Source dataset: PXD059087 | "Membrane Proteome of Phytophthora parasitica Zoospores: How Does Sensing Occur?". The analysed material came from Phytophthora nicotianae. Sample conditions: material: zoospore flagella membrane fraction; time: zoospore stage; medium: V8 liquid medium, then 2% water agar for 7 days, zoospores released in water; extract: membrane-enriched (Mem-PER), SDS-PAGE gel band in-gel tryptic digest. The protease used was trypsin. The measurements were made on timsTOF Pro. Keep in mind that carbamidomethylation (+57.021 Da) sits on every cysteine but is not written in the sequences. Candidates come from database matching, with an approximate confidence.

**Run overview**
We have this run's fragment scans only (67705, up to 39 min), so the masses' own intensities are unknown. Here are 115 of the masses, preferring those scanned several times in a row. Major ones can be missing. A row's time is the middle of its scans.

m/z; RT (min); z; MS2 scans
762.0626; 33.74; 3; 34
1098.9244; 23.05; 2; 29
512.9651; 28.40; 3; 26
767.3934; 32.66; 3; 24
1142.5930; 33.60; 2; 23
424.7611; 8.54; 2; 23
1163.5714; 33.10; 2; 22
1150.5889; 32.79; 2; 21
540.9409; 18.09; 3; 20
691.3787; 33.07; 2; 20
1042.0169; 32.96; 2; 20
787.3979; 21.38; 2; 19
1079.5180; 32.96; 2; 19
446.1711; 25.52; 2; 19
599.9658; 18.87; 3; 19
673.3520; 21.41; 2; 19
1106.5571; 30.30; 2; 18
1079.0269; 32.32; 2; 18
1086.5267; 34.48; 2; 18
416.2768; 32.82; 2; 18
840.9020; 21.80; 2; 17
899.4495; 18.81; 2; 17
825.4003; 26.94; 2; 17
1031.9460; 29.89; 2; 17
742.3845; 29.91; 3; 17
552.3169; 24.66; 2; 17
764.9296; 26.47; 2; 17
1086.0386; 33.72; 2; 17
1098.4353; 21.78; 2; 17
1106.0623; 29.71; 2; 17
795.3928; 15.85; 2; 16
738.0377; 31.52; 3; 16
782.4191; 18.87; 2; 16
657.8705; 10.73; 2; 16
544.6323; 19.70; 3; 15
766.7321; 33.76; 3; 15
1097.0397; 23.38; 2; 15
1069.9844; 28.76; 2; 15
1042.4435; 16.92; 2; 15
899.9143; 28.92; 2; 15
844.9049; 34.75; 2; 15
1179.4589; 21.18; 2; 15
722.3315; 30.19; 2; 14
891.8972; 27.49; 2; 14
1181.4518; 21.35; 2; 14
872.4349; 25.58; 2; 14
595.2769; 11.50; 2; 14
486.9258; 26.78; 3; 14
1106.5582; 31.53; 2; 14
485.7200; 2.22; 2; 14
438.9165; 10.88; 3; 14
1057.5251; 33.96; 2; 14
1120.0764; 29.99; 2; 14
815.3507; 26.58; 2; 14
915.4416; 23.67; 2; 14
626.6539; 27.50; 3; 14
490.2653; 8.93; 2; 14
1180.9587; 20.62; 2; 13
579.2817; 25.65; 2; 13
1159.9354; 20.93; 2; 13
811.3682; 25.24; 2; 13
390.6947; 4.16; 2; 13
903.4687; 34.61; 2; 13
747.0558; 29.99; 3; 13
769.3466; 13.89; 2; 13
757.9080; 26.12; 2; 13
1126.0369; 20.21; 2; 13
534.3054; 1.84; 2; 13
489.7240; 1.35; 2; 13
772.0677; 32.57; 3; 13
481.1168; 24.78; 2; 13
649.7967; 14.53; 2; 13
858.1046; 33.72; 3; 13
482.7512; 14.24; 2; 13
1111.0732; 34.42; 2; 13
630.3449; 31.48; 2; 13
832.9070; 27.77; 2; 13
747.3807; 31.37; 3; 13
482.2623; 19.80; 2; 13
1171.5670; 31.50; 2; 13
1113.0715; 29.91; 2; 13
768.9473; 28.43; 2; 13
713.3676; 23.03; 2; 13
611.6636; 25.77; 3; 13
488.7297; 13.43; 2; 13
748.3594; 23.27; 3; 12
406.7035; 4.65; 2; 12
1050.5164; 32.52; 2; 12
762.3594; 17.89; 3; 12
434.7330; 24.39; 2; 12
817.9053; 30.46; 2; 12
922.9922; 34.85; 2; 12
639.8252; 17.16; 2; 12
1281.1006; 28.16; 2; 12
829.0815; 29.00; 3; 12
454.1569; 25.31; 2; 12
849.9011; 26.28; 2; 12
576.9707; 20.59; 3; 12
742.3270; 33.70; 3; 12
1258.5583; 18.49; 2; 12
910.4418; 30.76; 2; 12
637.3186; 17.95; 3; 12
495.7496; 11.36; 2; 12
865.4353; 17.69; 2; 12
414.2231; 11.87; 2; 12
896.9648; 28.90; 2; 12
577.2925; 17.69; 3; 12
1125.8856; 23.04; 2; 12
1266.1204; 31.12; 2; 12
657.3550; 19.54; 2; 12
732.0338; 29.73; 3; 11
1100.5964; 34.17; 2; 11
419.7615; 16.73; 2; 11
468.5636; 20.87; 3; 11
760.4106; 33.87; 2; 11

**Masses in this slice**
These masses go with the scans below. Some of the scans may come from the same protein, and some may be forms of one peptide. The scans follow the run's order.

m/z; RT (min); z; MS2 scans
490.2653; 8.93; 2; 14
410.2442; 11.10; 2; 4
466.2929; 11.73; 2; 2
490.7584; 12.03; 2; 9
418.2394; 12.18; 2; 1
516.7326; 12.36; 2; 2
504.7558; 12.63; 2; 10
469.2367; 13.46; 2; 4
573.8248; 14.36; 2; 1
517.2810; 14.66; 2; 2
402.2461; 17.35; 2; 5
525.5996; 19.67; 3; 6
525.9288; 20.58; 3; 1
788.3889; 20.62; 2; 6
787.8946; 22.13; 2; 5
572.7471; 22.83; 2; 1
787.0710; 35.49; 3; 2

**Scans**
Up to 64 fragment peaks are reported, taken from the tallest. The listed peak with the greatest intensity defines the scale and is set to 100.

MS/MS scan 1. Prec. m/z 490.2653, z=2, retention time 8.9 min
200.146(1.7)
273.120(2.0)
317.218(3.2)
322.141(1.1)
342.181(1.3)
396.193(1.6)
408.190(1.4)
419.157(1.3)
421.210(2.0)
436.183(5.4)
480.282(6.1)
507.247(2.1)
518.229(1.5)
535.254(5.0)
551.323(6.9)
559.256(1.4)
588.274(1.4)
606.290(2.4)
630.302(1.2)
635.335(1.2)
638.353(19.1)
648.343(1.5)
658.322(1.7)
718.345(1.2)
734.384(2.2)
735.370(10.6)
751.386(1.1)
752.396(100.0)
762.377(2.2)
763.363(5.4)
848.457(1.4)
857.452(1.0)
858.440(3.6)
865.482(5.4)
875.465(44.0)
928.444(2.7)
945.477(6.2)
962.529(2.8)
Fragment matches:
* 317.218 = y3
* 480.282 = y4
* 551.323 = y5
* 638.353 = y6
* 752.396 = y7
* 865.482 = y8
* 342.181 = b3
* 762.377 = b7
* 734.384 = y7-H2O
* 735.370 = y7-NH3
* 848.457 = y8-NH3
* 273.120 = NSA internal
* 322.141 = SAY internal
* 421.210 = SAYV internal
* 436.183 = NSAY internal
Leading candidate: NINSAYVAK (prob. 0.99)

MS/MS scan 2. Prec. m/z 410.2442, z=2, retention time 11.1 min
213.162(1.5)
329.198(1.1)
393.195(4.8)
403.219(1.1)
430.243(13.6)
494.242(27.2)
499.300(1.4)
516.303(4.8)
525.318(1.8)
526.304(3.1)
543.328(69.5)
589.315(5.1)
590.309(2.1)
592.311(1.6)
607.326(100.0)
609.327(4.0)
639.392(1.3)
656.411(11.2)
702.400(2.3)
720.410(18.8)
Fragment matches:
* 393.195 = y3
* 494.242 = y4
* 607.326 = y5
* 720.410 = y6
* 213.162 = b2
* 329.198 = y3-CH4SO
* 430.243 = y4-CH4SO
* 543.328 = y5-CH4SO
* 589.315 = y5-H2O
* 656.411 = y6-CH4SO
* 702.400 = y6-H2O
Leading candidate: VILTAM[+15.9949]R (prob. 0.99)

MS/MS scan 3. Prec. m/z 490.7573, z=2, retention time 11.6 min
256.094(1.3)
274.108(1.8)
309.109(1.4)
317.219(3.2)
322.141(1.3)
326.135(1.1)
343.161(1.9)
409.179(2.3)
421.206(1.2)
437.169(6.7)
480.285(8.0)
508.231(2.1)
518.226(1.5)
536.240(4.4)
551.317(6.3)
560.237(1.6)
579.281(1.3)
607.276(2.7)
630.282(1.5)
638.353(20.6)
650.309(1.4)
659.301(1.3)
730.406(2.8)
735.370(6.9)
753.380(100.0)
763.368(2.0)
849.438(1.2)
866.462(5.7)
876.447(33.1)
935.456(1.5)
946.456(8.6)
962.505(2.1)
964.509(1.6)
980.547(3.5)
Relative to scan 1, this peptide measures about 0.98 Da heavier. Recurring here: scan 1's y3, y4, y5 and y6. Shifted by that mass: that scan's b3 to 343.161, b7 to 763.368, y7 to 753.380, y8 to 866.462.
Fragment matches:
* 317.219 = y3
* 480.285 = y4
* 551.317 = y5
* 638.353 = y6
* 753.380 = y7
* 866.462 = y8
* 343.161 = b3
* 763.368 = b7
* 735.370 = y7-H2O
* 849.438 = y8-NH3
* 326.135 = b3-NH3
* 322.141 = SAY internal
* 421.206 = SAYV internal
* 437.169 = N[+0.9840]SAY internal
Leading candidate: NIN[+0.9840]SAYVAK (prob. 0.99)

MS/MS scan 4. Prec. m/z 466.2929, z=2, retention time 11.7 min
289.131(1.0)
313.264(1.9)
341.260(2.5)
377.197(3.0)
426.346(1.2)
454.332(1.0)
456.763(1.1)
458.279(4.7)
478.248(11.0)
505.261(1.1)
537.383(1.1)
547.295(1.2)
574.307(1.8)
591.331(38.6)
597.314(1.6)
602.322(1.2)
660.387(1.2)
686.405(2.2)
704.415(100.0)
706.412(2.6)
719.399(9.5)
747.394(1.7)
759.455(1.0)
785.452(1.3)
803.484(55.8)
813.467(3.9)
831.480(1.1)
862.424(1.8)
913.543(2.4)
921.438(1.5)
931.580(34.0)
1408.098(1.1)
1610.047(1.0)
Fragment matches:
* 377.197 = y3
* 478.248 = y4
* 591.331 = y5
* 704.415 = y6
* 803.484 = y7
* 341.260 = b3
* 454.332 = b4
* 289.131 = y2-NH3
* 574.307 = y5-NH3
* 686.405 = y6-H2O
* 537.383 = b5-H2O
* 313.264 = a3
* 426.346 = a4
* 931.580 = p
Leading candidate: KVILTAMR (prob. 0.99)

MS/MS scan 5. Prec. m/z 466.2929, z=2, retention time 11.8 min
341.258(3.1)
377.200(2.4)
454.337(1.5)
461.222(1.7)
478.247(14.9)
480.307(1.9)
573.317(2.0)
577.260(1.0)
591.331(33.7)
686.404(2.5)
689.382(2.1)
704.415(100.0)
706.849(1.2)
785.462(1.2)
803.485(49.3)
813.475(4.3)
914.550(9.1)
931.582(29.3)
The same precursor as scan 4 and at about the same time. The peaks in common include that scan's b3, b4, y3, y4, y5, y6 and y7.
Fragment matches:
* 377.200 = y3
* 478.247 = y4
* 591.331 = y5
* 704.415 = y6
* 803.485 = y7
* 341.258 = b3
* 454.337 = b4
* 461.222 = y4-NH3
* 573.317 = y5-H2O
* 686.404 = y6-H2O
* 931.582 = p
Leading candidate: KVILTAMR (prob. 0.99)

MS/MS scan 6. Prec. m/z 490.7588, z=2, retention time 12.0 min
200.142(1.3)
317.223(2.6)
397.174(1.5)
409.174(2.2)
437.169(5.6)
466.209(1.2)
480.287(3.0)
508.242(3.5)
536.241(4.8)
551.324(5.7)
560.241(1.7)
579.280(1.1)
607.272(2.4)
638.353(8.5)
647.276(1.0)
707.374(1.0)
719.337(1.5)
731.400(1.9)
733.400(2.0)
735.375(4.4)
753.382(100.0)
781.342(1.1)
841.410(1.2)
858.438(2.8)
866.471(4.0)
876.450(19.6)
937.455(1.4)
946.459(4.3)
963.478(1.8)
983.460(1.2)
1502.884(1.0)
Same precursor as scan 3 and at about the same time. Recurring here: scan 3's y3, y4, y5, y6, y7 and y8.
Fragment matches:
* 317.223 = y3
* 480.287 = y4
* 551.324 = y5
* 638.353 = y6
* 753.382 = y7
* 866.471 = y8
* 735.375 = y7-H2O
* 647.276 = b6-NH3
* 200.142 = a2
* 437.169 = N[+0.9840]SAY internal
Leading candidate: NIN[+0.9840]SAYVAK (prob. 0.99)

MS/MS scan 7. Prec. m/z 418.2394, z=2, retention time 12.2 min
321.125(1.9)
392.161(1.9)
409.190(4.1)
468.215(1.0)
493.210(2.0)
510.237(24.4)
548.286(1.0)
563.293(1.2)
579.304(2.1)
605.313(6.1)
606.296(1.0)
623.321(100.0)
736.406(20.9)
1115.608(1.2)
Compared with scan 2, the neutral mass is about 15.99 Da heavier. Shifted by that mass: that scan's y3 to 409.190, y4 to 510.237, y5 to 623.321, y6 to 736.406.
Fragment matches:
* 409.190 = y3
* 510.237 = y4
* 623.321 = y5
* 736.406 = y6
* 321.125 = y2-NH3
* 392.161 = y3-NH3
* 493.210 = y4-NH3
* 605.313 = y5-H2O
* 606.296 = y5-NH3
Leading candidate: VILTAM[+31.9898]R (prob. 0.85)

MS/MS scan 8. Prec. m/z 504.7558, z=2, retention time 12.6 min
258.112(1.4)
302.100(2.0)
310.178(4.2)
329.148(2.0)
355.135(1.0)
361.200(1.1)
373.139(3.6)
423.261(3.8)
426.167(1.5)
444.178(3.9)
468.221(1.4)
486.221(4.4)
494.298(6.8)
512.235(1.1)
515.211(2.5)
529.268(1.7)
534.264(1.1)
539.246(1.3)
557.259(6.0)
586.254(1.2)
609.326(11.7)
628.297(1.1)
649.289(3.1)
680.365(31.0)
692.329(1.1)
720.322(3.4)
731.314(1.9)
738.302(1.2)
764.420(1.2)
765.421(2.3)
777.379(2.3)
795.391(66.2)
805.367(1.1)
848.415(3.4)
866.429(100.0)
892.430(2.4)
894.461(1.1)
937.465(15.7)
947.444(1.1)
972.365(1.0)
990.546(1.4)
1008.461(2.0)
Fragment matches:
* 310.178 = y2
* 423.261 = y3
* 494.298 = y4
* 609.326 = y5
* 680.365 = y6
* 795.391 = y7
* 866.429 = y8
* 937.465 = y9
* 329.148 = b4
* 515.211 = b6
* 586.254 = b7
* 777.379 = y7-H2O
* 848.415 = y8-H2O
* 302.100 = DAD internal
* 373.139 = ADAD internal
Leading candidate: AAADADALYK (prob. 0.99)

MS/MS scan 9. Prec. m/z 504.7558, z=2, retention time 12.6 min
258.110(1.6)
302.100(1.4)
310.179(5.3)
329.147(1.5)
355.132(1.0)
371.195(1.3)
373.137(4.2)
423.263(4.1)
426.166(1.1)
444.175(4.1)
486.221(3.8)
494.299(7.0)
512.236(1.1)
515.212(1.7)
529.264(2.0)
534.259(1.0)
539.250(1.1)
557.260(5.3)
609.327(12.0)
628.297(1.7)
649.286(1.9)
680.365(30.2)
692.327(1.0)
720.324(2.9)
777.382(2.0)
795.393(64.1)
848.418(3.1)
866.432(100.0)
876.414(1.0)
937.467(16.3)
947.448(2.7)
The same precursor as scan 8 and at about the same time. Recurring here: scan 8's y2, y3, y4, y5, y6, y7, y8 and y9.
Fragment matches:
* 310.179 = y2
* 423.263 = y3
* 494.299 = y4
* 609.327 = y5
* 680.365 = y6
* 795.393 = y7
* 866.432 = y8
* 937.467 = y9
* 329.147 = b4
* 515.212 = b6
* 777.382 = y7-H2O
* 848.418 = y8-H2O
* 258.110 = AAD internal
* 302.100 = DAD internal
* 371.195 = ADAL internal
* 373.137 = ADAD internal
Leading candidate: AAADADALYK (prob. 0.99)

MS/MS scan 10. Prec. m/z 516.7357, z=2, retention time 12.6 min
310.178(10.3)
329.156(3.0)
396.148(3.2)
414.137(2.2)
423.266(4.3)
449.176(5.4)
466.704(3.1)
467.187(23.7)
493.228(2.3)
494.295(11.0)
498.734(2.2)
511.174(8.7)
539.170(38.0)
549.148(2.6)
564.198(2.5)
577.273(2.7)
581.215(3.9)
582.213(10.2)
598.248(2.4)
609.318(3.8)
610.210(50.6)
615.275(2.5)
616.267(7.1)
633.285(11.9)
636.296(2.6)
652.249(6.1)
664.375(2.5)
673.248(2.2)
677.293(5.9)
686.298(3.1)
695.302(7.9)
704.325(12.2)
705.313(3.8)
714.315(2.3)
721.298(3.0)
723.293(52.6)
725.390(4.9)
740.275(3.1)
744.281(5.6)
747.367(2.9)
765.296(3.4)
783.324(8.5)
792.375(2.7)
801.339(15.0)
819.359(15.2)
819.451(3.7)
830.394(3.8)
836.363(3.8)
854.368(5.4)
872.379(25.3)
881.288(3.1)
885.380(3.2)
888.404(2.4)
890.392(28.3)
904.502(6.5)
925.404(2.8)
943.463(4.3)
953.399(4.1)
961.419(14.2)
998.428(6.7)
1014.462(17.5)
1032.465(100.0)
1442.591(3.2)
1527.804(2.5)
Against scan 8, this peptide measures about 23.96 Da heavier. Shared peaks include scan 8's y2, y3 and y4. Moved by the same mass: that scan's b6 to 539.170, b7 to 610.210, y5 to 633.285, y6 to 704.325, y7 to 819.359.
Fragment matches:
* 310.178 = y2
* 423.266 = y3
* 494.295 = y4
* 633.285 = y5
* 704.325 = y6
* 819.359 = y7
* 890.392 = y8
* 961.419 = y9
* 539.170 = b6
* 610.210 = b7
* 723.293 = b8
* 615.275 = y5-H2O
* 616.267 = y5-NH3
* 801.339 = y7-H2O
* 872.379 = y8-H2O
* 511.174 = a6
* 582.213 = a7
* 695.302 = a8
* 1032.465 = p
Leading candidate: AAADADALYK, carrying an aluminium ion in place of three protons (+23.958 Da) at an undetermined site (prob. 0.90)

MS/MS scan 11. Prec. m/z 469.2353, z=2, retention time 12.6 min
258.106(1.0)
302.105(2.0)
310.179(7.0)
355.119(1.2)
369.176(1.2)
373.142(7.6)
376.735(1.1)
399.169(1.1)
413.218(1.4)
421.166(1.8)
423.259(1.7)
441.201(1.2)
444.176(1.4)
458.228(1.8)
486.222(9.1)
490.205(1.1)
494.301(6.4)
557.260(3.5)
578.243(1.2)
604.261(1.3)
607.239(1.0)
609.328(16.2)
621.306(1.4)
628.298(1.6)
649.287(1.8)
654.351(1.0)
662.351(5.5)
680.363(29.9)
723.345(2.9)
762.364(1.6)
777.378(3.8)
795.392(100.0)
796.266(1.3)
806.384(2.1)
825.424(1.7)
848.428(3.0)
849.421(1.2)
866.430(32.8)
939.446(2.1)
Relative to scan 8, the neutral mass is about 71.04 Da lighter. Recurring here: scan 8's y2, y3, y4, y5, y6, y7 and y8. Shifted by that mass: scan 8's b4 to 258.106 (b3 here), b6 to 444.176 (b5 here).
Fragment matches:
* 310.179 = y2
* 423.259 = y3
* 494.301 = y4
* 609.328 = y5
* 680.363 = y6
* 795.392 = y7
* 866.430 = y8
* 258.106 = b3
* 444.176 = b5
* 628.298 = b7
* 662.351 = y6-H2O
* 777.378 = y7-H2O
* 848.428 = y8-H2O
Leading candidate: AADADALYK (prob. 0.99)

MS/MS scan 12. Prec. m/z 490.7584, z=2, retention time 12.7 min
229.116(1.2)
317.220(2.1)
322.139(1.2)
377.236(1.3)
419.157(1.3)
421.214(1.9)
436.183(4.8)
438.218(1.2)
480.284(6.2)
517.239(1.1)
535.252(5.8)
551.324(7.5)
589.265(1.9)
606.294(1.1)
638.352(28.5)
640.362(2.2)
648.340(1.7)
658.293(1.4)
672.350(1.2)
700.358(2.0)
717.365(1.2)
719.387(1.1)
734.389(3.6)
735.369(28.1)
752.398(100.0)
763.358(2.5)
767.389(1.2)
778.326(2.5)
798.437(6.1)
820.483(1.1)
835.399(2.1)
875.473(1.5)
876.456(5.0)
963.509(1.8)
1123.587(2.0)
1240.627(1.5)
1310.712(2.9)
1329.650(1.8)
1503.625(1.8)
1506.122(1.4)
The same precursor as scan 6. A modification may sit on another residue here, which would move the fragments between the two sites. Shared peaks include that scan's y3, y4, y5 and y6.
Fragment matches:
* 317.220 = y3
* 480.284 = y4
* 551.324 = y5
* 638.352 = y6
* 752.398 = y7
* 229.116 = b2
* 763.358 = b7
* 734.389 = y7-H2O
* 735.369 = y7-NH3
* 322.139 = SAY internal
* 436.183 = NSAY internal
Leading candidate: N[+0.9840]INSAYVAK (prob. 0.95)

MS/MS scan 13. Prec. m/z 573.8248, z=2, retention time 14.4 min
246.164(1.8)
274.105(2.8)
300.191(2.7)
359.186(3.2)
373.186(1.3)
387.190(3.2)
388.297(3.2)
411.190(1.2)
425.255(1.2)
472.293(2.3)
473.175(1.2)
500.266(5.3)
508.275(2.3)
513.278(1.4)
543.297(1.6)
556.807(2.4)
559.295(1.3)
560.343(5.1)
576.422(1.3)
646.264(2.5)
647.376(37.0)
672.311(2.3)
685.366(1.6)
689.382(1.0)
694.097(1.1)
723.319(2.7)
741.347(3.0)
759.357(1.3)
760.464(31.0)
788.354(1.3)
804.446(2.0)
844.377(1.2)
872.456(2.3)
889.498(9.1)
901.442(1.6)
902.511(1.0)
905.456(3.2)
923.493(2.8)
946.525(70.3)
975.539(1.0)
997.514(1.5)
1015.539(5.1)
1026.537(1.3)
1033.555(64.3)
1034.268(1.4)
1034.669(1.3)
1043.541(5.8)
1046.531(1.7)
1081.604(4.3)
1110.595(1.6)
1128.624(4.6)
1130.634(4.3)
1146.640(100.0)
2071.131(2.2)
Fragment matches:
* 388.297 = y3
* 560.343 = y5
* 647.376 = y6
* 760.464 = y7
* 889.498 = y8
* 946.525 = y9
* 1033.555 = y10
* 387.190 = b4
* 759.357 = b8
* 1015.539 = y10-H2O
* 508.275 = y10-H2O++
* 741.347 = b8-H2O
* 1146.640 = p
* 274.105 = SGE internal
Leading candidate: LSGELSGDLKK (prob. 0.99)

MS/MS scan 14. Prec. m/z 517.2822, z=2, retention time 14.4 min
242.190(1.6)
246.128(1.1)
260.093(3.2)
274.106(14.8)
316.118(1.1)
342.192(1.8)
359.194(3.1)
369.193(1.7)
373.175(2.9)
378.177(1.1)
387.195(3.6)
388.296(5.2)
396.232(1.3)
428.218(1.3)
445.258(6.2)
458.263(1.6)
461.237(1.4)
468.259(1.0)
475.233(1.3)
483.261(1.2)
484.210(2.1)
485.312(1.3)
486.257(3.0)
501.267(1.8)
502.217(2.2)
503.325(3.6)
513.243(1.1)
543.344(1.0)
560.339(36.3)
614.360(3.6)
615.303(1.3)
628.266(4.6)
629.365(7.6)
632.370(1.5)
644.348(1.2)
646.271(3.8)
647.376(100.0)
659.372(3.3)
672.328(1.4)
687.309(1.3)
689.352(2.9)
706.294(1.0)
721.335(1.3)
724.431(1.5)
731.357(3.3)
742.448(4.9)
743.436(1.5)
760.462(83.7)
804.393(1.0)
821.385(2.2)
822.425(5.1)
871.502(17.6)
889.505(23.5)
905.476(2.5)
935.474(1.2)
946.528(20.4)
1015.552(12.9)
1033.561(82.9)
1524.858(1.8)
Against scan 13, the neutral mass is about 113.09 Da lighter. Recurring here: scan 13's y3, y5, y6, y7, y8 and y9. Shifted by that mass: scan 13's b4 to 274.106 (b3 here), b8 to 646.271 (b7 here).
Fragment matches:
* 388.296 = y3
* 503.325 = y4
* 560.339 = y5
* 647.376 = y6
* 760.462 = y7
* 889.505 = y8
* 445.258 = y8++
* 946.528 = y9
* 274.106 = b3
* 387.195 = b4
* 646.271 = b7
* 485.312 = y4-H2O
* 629.365 = y6-H2O
* 742.448 = y7-H2O
* 743.436 = y7-NH3
* 871.502 = y8-H2O
* 513.243 = b6-H2O
* 628.266 = b7-H2O
* 359.194 = a4
* 1033.561 = p
* 242.190 = LK internal
* 373.175 = LSGD internal
Leading candidate: SGELSGDLKK (prob. 0.99)

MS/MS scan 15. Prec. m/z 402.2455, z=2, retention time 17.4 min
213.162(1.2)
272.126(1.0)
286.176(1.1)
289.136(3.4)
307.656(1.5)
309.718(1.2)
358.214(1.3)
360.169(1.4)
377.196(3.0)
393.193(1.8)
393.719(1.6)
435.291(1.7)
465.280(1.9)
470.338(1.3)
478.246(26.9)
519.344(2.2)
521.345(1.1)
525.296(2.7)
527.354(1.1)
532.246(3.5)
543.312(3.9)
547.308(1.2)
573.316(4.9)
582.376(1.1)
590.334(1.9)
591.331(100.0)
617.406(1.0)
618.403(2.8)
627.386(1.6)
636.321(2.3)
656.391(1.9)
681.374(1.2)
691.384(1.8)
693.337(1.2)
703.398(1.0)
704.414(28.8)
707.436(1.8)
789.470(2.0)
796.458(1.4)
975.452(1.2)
Compared with scan 2, this peptide measures about 16.00 Da lighter. Shared peaks include that scan's b2. Moved by the same mass: that scan's y3 to 377.196, y4 to 478.246, y5 to 591.331, y6 to 704.414.
Fragment matches:
* 377.196 = y3
* 478.246 = y4
* 591.331 = y5
* 704.414 = y6
* 213.162 = b2
* 289.136 = y2-NH3
* 360.169 = y3-NH3
* 573.316 = y5-H2O
* 286.176 = LTA internal
Leading candidate: VILTAMR (prob. 0.99)

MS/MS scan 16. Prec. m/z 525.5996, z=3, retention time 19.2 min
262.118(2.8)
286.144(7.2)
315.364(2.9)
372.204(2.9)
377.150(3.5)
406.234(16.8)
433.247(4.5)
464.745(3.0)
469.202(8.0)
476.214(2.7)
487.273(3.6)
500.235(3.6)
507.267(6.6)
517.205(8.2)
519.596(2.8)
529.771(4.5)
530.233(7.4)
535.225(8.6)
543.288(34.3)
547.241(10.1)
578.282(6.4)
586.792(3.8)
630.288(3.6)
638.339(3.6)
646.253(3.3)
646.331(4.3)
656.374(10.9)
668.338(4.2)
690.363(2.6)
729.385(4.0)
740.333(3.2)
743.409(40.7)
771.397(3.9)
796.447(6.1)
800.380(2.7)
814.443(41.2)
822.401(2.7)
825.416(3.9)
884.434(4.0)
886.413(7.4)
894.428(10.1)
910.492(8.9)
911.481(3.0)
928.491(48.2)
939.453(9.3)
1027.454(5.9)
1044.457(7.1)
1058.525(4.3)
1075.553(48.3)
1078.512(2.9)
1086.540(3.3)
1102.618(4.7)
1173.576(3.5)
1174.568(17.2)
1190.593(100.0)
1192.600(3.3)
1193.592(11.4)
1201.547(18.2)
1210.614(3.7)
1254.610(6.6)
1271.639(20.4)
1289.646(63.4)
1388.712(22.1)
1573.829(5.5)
Fragment matches:
* 406.234 = y4
* 543.288 = y5
* 656.374 = y6
* 743.409 = y7
* 372.204 = y7++
* 814.443 = y8
* 928.491 = y9
* 464.745 = y9++
* 1075.553 = y10
* 1190.593 = y11
* 1289.646 = y12
* 1388.712 = y13
* 286.144 = b3
* 500.235 = b5
* 796.447 = y8-H2O
* 910.492 = y9-H2O
* 1058.525 = y10-NH3
* 529.771 = y10-NH3++
* 1173.576 = y11-NH3
* 586.792 = y11-H2O++
* 1271.639 = y12-H2O
* 519.596 = p-H2O+++
* 262.118 = FN internal
* 476.214 = VDFN internal
Leading candidate: GEVVDFNASIHTSAK (prob. 0.99)

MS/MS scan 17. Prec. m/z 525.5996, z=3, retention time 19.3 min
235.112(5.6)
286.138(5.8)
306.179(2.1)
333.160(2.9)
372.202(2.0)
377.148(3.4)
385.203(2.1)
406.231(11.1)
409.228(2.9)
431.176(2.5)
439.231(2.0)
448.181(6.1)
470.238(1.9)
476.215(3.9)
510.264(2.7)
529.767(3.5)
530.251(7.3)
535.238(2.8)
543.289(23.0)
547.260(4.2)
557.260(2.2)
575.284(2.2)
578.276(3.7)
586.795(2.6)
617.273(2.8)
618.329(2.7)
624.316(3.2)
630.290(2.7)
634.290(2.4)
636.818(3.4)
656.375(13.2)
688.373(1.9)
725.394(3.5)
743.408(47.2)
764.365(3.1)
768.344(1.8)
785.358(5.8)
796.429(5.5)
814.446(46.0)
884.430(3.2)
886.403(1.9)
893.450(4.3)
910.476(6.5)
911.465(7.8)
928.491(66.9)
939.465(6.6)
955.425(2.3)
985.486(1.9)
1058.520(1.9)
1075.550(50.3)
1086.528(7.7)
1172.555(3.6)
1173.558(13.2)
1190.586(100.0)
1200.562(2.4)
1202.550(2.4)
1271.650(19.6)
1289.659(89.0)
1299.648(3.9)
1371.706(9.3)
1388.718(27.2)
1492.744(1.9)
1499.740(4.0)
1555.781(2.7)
The same precursor as scan 16 and at about the same time. Shared peaks include scan 16's y7, y7++, y8, y9, y10, y11, y12 and y13.
Fragment matches:
* 406.231 = y4
* 543.289 = y5
* 656.375 = y6
* 743.408 = y7
* 372.202 = y7++
* 814.446 = y8
* 928.491 = y9
* 1075.550 = y10
* 1190.586 = y11
* 1289.659 = y12
* 1388.718 = y13
* 286.138 = b3
* 385.203 = b4
* 725.394 = y7-H2O
* 796.429 = y8-H2O
* 910.476 = y9-H2O
* 911.465 = y9-NH3
* 1058.520 = y10-NH3
* 529.767 = y10-NH3++
* 1172.555 = y11-H2O
* 1173.558 = y11-NH3
* 586.795 = y11-H2O++
* 1271.650 = y12-H2O
* 636.818 = y12-NH3++
* 1371.706 = y13-NH3
* 1499.740 = y14-H2O
* 377.148 = DFN internal
* 439.231 = SIHT internal
* 448.181 = DFNA internal
* 476.215 = VDFN internal
Leading candidate: GEVVDFNASIHTSAK (prob. 0.99)

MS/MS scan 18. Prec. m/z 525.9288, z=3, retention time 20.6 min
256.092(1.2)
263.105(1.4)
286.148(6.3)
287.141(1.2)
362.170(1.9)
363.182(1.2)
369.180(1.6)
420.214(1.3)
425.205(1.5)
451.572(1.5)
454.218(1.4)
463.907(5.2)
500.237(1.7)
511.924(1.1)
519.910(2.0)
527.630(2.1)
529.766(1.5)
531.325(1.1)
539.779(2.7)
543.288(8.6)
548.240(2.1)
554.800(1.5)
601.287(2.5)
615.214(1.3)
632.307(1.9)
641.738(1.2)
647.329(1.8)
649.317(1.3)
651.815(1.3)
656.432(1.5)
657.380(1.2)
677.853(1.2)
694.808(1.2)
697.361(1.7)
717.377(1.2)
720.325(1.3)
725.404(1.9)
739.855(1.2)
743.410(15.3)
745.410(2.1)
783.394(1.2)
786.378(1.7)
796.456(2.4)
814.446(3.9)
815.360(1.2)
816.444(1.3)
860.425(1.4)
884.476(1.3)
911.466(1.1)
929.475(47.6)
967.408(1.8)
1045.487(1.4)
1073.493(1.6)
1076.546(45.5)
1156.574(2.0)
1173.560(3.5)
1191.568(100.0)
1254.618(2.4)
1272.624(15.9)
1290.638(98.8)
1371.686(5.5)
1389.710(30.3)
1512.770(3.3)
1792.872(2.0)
Against scan 16, this peptide measures about 0.99 Da heavier. The peaks in common include that scan's b5, y5, y7 and y8. Shifted by that mass: that scan's y9 to 929.475, y10 to 1076.546, y11 to 1191.568, y12 to 1290.638, y13 to 1389.710.
Fragment matches:
* 543.288 = y5
* 743.410 = y7
* 814.446 = y8
* 929.475 = y9
* 1076.546 = y10
* 1191.568 = y11
* 1290.638 = y12
* 1389.710 = y13
* 463.907 = y13+++
* 500.237 = b5
* 725.404 = y7-H2O
* 911.466 = y9-H2O
* 529.766 = y10-H2O++
* 1173.560 = y11-H2O
* 1272.624 = y12-H2O
* 1371.686 = y13-H2O
* 815.360 = b8-H2O
* 263.105 = DF internal
* 362.170 = VDF internal
Leading candidate: GEVVDFN[+0.9840]ASIHTSAK (prob. 0.99)

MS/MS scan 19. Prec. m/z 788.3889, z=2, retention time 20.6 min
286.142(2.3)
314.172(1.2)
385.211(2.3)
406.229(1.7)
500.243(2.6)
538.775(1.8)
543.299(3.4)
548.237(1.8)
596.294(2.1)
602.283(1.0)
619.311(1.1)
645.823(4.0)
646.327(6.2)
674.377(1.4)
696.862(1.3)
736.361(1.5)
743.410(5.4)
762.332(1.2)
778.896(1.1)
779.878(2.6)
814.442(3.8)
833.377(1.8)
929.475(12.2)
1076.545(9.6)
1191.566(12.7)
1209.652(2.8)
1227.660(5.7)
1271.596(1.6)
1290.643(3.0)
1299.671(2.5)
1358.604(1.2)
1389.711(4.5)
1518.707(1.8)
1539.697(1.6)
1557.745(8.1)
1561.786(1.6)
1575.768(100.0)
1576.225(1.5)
Same neutral mass as scan 18, at another charge and at about the same time. Shared peaks include that scan's y5, y7, y8, y9, y10, y11, y12 and y13.
Fragment matches:
* 406.229 = y4
* 543.299 = y5
* 743.410 = y7
* 814.442 = y8
* 929.475 = y9
* 1076.545 = y10
* 538.775 = y10++
* 1191.566 = y11
* 596.294 = y11++
* 1290.643 = y12
* 645.823 = y12++
* 1389.711 = y13
* 286.142 = b3
* 385.211 = b4
* 500.243 = b5
* 762.332 = b7
* 833.377 = b8
* 1271.596 = b12
* 779.878 = p-NH3++
* 1575.768 = p
* 314.172 = VVD internal
* 646.327 = y12++ 13C
Leading candidate: GEVVDFN[+0.9840]ASIHTSAK (prob. 0.99)

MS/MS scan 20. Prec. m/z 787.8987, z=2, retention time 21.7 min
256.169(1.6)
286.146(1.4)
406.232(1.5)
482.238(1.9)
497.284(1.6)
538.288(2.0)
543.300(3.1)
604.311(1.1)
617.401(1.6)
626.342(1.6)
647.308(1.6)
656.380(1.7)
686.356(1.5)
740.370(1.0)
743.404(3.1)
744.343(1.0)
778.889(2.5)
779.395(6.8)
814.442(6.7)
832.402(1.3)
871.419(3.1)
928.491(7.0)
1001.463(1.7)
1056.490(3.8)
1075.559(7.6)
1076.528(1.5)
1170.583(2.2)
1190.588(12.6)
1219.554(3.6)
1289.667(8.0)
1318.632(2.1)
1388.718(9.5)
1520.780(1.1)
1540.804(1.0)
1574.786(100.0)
The same neutral mass as scan 16, at another charge, but 2 min later. The peaks in common include that scan's y6, y7, y8, y9, y10, y11, y12 and y13.
Fragment matches:
* 406.232 = y4
* 543.300 = y5
* 656.380 = y6
* 743.404 = y7
* 814.442 = y8
* 928.491 = y9
* 1075.559 = y10
* 538.288 = y10++
* 1190.588 = y11
* 1289.667 = y12
* 1388.718 = y13
* 286.146 = b3
* 647.308 = b6
* 832.402 = b8
* 686.356 = y13-NH3++
* 778.889 = p-H2O++
* 779.395 = p-NH3++
* 1574.786 = p
Leading candidate: GEVVDFNASIHTSAK (prob. 0.99)
Likely also present: AALVYGQMNEPPGAR, charge 2, m/z 787.40; its peaks: b3 256.169, y5 497.284, y7 740.370, y8 871.419, y10 1056.490, y11 1219.554, y12 1318.632

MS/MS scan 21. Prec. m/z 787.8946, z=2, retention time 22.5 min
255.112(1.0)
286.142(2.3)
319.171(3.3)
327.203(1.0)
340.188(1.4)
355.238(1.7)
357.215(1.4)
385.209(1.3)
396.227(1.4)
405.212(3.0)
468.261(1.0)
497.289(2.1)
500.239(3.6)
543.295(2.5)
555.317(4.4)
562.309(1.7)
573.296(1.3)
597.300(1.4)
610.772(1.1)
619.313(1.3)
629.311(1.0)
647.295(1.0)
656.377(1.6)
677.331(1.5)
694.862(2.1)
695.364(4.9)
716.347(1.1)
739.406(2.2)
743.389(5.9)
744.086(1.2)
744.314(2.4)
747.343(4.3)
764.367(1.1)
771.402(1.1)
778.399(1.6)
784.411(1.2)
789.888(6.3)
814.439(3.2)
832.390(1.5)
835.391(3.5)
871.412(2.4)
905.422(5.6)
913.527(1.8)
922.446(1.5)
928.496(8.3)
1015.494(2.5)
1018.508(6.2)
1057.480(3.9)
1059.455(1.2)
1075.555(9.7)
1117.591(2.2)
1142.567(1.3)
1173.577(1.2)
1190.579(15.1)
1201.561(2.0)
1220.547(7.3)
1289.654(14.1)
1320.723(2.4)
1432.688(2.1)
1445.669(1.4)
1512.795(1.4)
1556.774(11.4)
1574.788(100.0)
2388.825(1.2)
The same neutral mass as scan 16, at another charge, but 3 min later. The peaks in common include scan 16's b5, y5, y6, y8, y9, y10, y11 and y12.
Fragment matches:
* 543.295 = y5
* 656.377 = y6
* 814.439 = y8
* 928.496 = y9
* 1075.555 = y10
* 1190.579 = y11
* 1289.654 = y12
* 694.862 = y13++
* 286.142 = b3
* 385.209 = b4
* 500.239 = b5
* 647.295 = b6
* 832.390 = b8
* 744.314 = b7-NH3
* 357.215 = a4
* 619.313 = a6
* 1574.788 = p
Leading candidate: GEVVDFNASIHTSAK (prob. 0.99)

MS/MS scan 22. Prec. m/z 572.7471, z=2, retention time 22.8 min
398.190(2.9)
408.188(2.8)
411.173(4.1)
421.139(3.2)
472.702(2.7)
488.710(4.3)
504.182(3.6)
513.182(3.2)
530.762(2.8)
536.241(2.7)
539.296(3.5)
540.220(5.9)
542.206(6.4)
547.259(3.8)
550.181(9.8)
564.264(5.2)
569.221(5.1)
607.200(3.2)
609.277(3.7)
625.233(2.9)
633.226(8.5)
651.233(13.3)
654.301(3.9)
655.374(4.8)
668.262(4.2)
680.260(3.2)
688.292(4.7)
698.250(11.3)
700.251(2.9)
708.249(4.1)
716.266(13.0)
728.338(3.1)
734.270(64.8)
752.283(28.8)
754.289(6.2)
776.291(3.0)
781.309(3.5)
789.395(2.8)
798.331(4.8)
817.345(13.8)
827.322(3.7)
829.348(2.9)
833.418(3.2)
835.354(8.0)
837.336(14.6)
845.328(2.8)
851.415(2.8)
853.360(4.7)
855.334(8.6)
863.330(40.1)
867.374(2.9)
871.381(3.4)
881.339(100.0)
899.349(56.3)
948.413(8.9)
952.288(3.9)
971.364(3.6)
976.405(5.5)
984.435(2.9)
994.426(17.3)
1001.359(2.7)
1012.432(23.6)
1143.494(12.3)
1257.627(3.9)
Fragment matches:
* 421.139 = b4
* 550.181 = b5
* 651.233 = b6
* 752.283 = b7
* 899.349 = b8
* 1012.432 = b9
* 633.226 = b6-H2O
* 734.270 = b7-H2O
* 835.354 = b8-CH4SO
* 881.339 = b8-H2O
* 994.426 = b9-H2O
* 984.435 = a9
Leading candidate: M[+15.9949]GTDETTFIN (prob. 0.99)

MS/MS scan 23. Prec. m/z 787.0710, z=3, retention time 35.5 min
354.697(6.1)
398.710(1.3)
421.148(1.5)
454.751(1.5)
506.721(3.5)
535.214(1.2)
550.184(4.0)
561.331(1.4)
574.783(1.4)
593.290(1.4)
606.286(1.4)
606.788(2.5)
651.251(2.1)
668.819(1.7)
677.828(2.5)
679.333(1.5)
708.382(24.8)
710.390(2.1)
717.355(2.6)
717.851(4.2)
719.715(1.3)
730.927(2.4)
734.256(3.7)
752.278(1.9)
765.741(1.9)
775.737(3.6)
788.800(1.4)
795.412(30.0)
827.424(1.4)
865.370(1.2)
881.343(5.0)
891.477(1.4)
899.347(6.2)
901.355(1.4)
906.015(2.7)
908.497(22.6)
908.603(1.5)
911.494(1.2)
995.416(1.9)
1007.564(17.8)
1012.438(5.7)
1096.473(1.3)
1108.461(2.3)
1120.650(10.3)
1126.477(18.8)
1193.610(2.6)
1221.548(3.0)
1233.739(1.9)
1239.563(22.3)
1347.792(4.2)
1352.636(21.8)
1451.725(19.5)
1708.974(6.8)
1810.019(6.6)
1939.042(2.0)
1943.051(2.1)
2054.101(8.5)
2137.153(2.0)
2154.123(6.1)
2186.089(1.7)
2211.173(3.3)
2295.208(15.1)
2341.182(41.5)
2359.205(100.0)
Relative to scan 22, this peptide measures about 1214.71 Da heavier. The peaks in common include that scan's b5, b7, b8 and b9.
Fragment matches:
* 708.382 = y6
* 354.697 = y6++
* 795.412 = y7
* 908.497 = y8
* 454.751 = y8++
* 1007.564 = y9
* 1120.650 = y10
* 1233.739 = y11
* 1347.792 = y12
* 730.927 = y13++
* 1708.974 = y15
* 1810.019 = y16
* 1939.042 = y17
* 2054.101 = y18
* 550.184 = b5
* 752.278 = b7
* 899.347 = b8
* 1012.438 = b9
* 1126.477 = b10
* 1239.563 = b11
* 1352.636 = b12
* 1451.725 = b13
* 891.477 = y8-NH3
* 2137.153 = y19-H2O
* 734.256 = b7-H2O
* 881.343 = b8-H2O
* 1108.461 = b10-H2O
* 1221.548 = b11-H2O
* 765.741 = p-CH4SO+++
* 2359.205 = p
Leading candidate: M[+15.9949]GTDETTFINILVLSPAEHVR (prob. 0.99)

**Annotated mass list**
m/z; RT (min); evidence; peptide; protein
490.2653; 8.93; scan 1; NINSAYVAK; Annexin (Annexin) Family (A0A0W8CFB9)
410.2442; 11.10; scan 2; VILTAM[+15.9949]R; Annexin (Annexin) Family (A0A0W8CFB9)
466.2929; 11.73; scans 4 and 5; KVILTAMR; Annexin (Annexin) Family (A0A0W8CFB9)
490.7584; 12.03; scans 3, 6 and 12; NIN[+0.9840]SAYVAK; Annexin (Annexin) Family (A0A0W8CFB9)
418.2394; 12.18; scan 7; VILTAM[+31.9898]R; Annexin (Annexin) Family (A0A0W8CFB9)
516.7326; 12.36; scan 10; AAADADALYK with an aluminium ion in place of three protons (+23.958 Da) (unlocalised); Annexin (Annexin) Family (A0A0W8CFB9)
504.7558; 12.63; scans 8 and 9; AAADADALYK; Annexin (Annexin) Family (A0A0W8CFB9)
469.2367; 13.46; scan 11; AADADALYK; Annexin (Annexin) Family (A0A0W8CFB9)
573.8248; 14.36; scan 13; LSGELSGDLKK; Annexin (Annexin) Family (A0A0W8CFB9)
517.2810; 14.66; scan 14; SGELSGDLKK; Annexin (Annexin) Family (A0A0W8CFB9)
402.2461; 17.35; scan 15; VILTAMR; Annexin (Annexin) Family (A0A0W8CFB9)
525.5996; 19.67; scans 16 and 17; GEVVDFNASIHTSAK; Annexin (Annexin) Family (A0A0W8CFB9)
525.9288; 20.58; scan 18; GEVVDFN[+0.9840]ASIHTSAK; Annexin (Annexin) Family (A0A0W8CFB9)
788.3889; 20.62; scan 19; GEVVDFN[+0.9840]ASIHTSAK; Annexin (Annexin) Family (A0A0W8CFB9)
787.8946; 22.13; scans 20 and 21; GEVVDFNASIHTSAK; Annexin (Annexin) Family (A0A0W8CFB9)
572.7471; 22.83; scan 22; M[+15.9949]GTDETTFIN; Annexin (Annexin) Family (A0A0W8CFB9)
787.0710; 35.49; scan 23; M[+15.9949]GTDETTFINILVLSPAEHVR; Annexin (Annexin) Family (A0A0W8CFB9)

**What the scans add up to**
- Scans 1, 2, 3, 4, 5, 6, 7, 8, 9, 10, 11, 12, 13, 14, 15, 16, 17, 18, 19, 20, 21, 22 and 23: 10 peptides of Annexin (Annexin) Family (AM588_10000439, A0A0W8CFB9). These scans cover residues 132-174 and 180-209 of its 408 residues.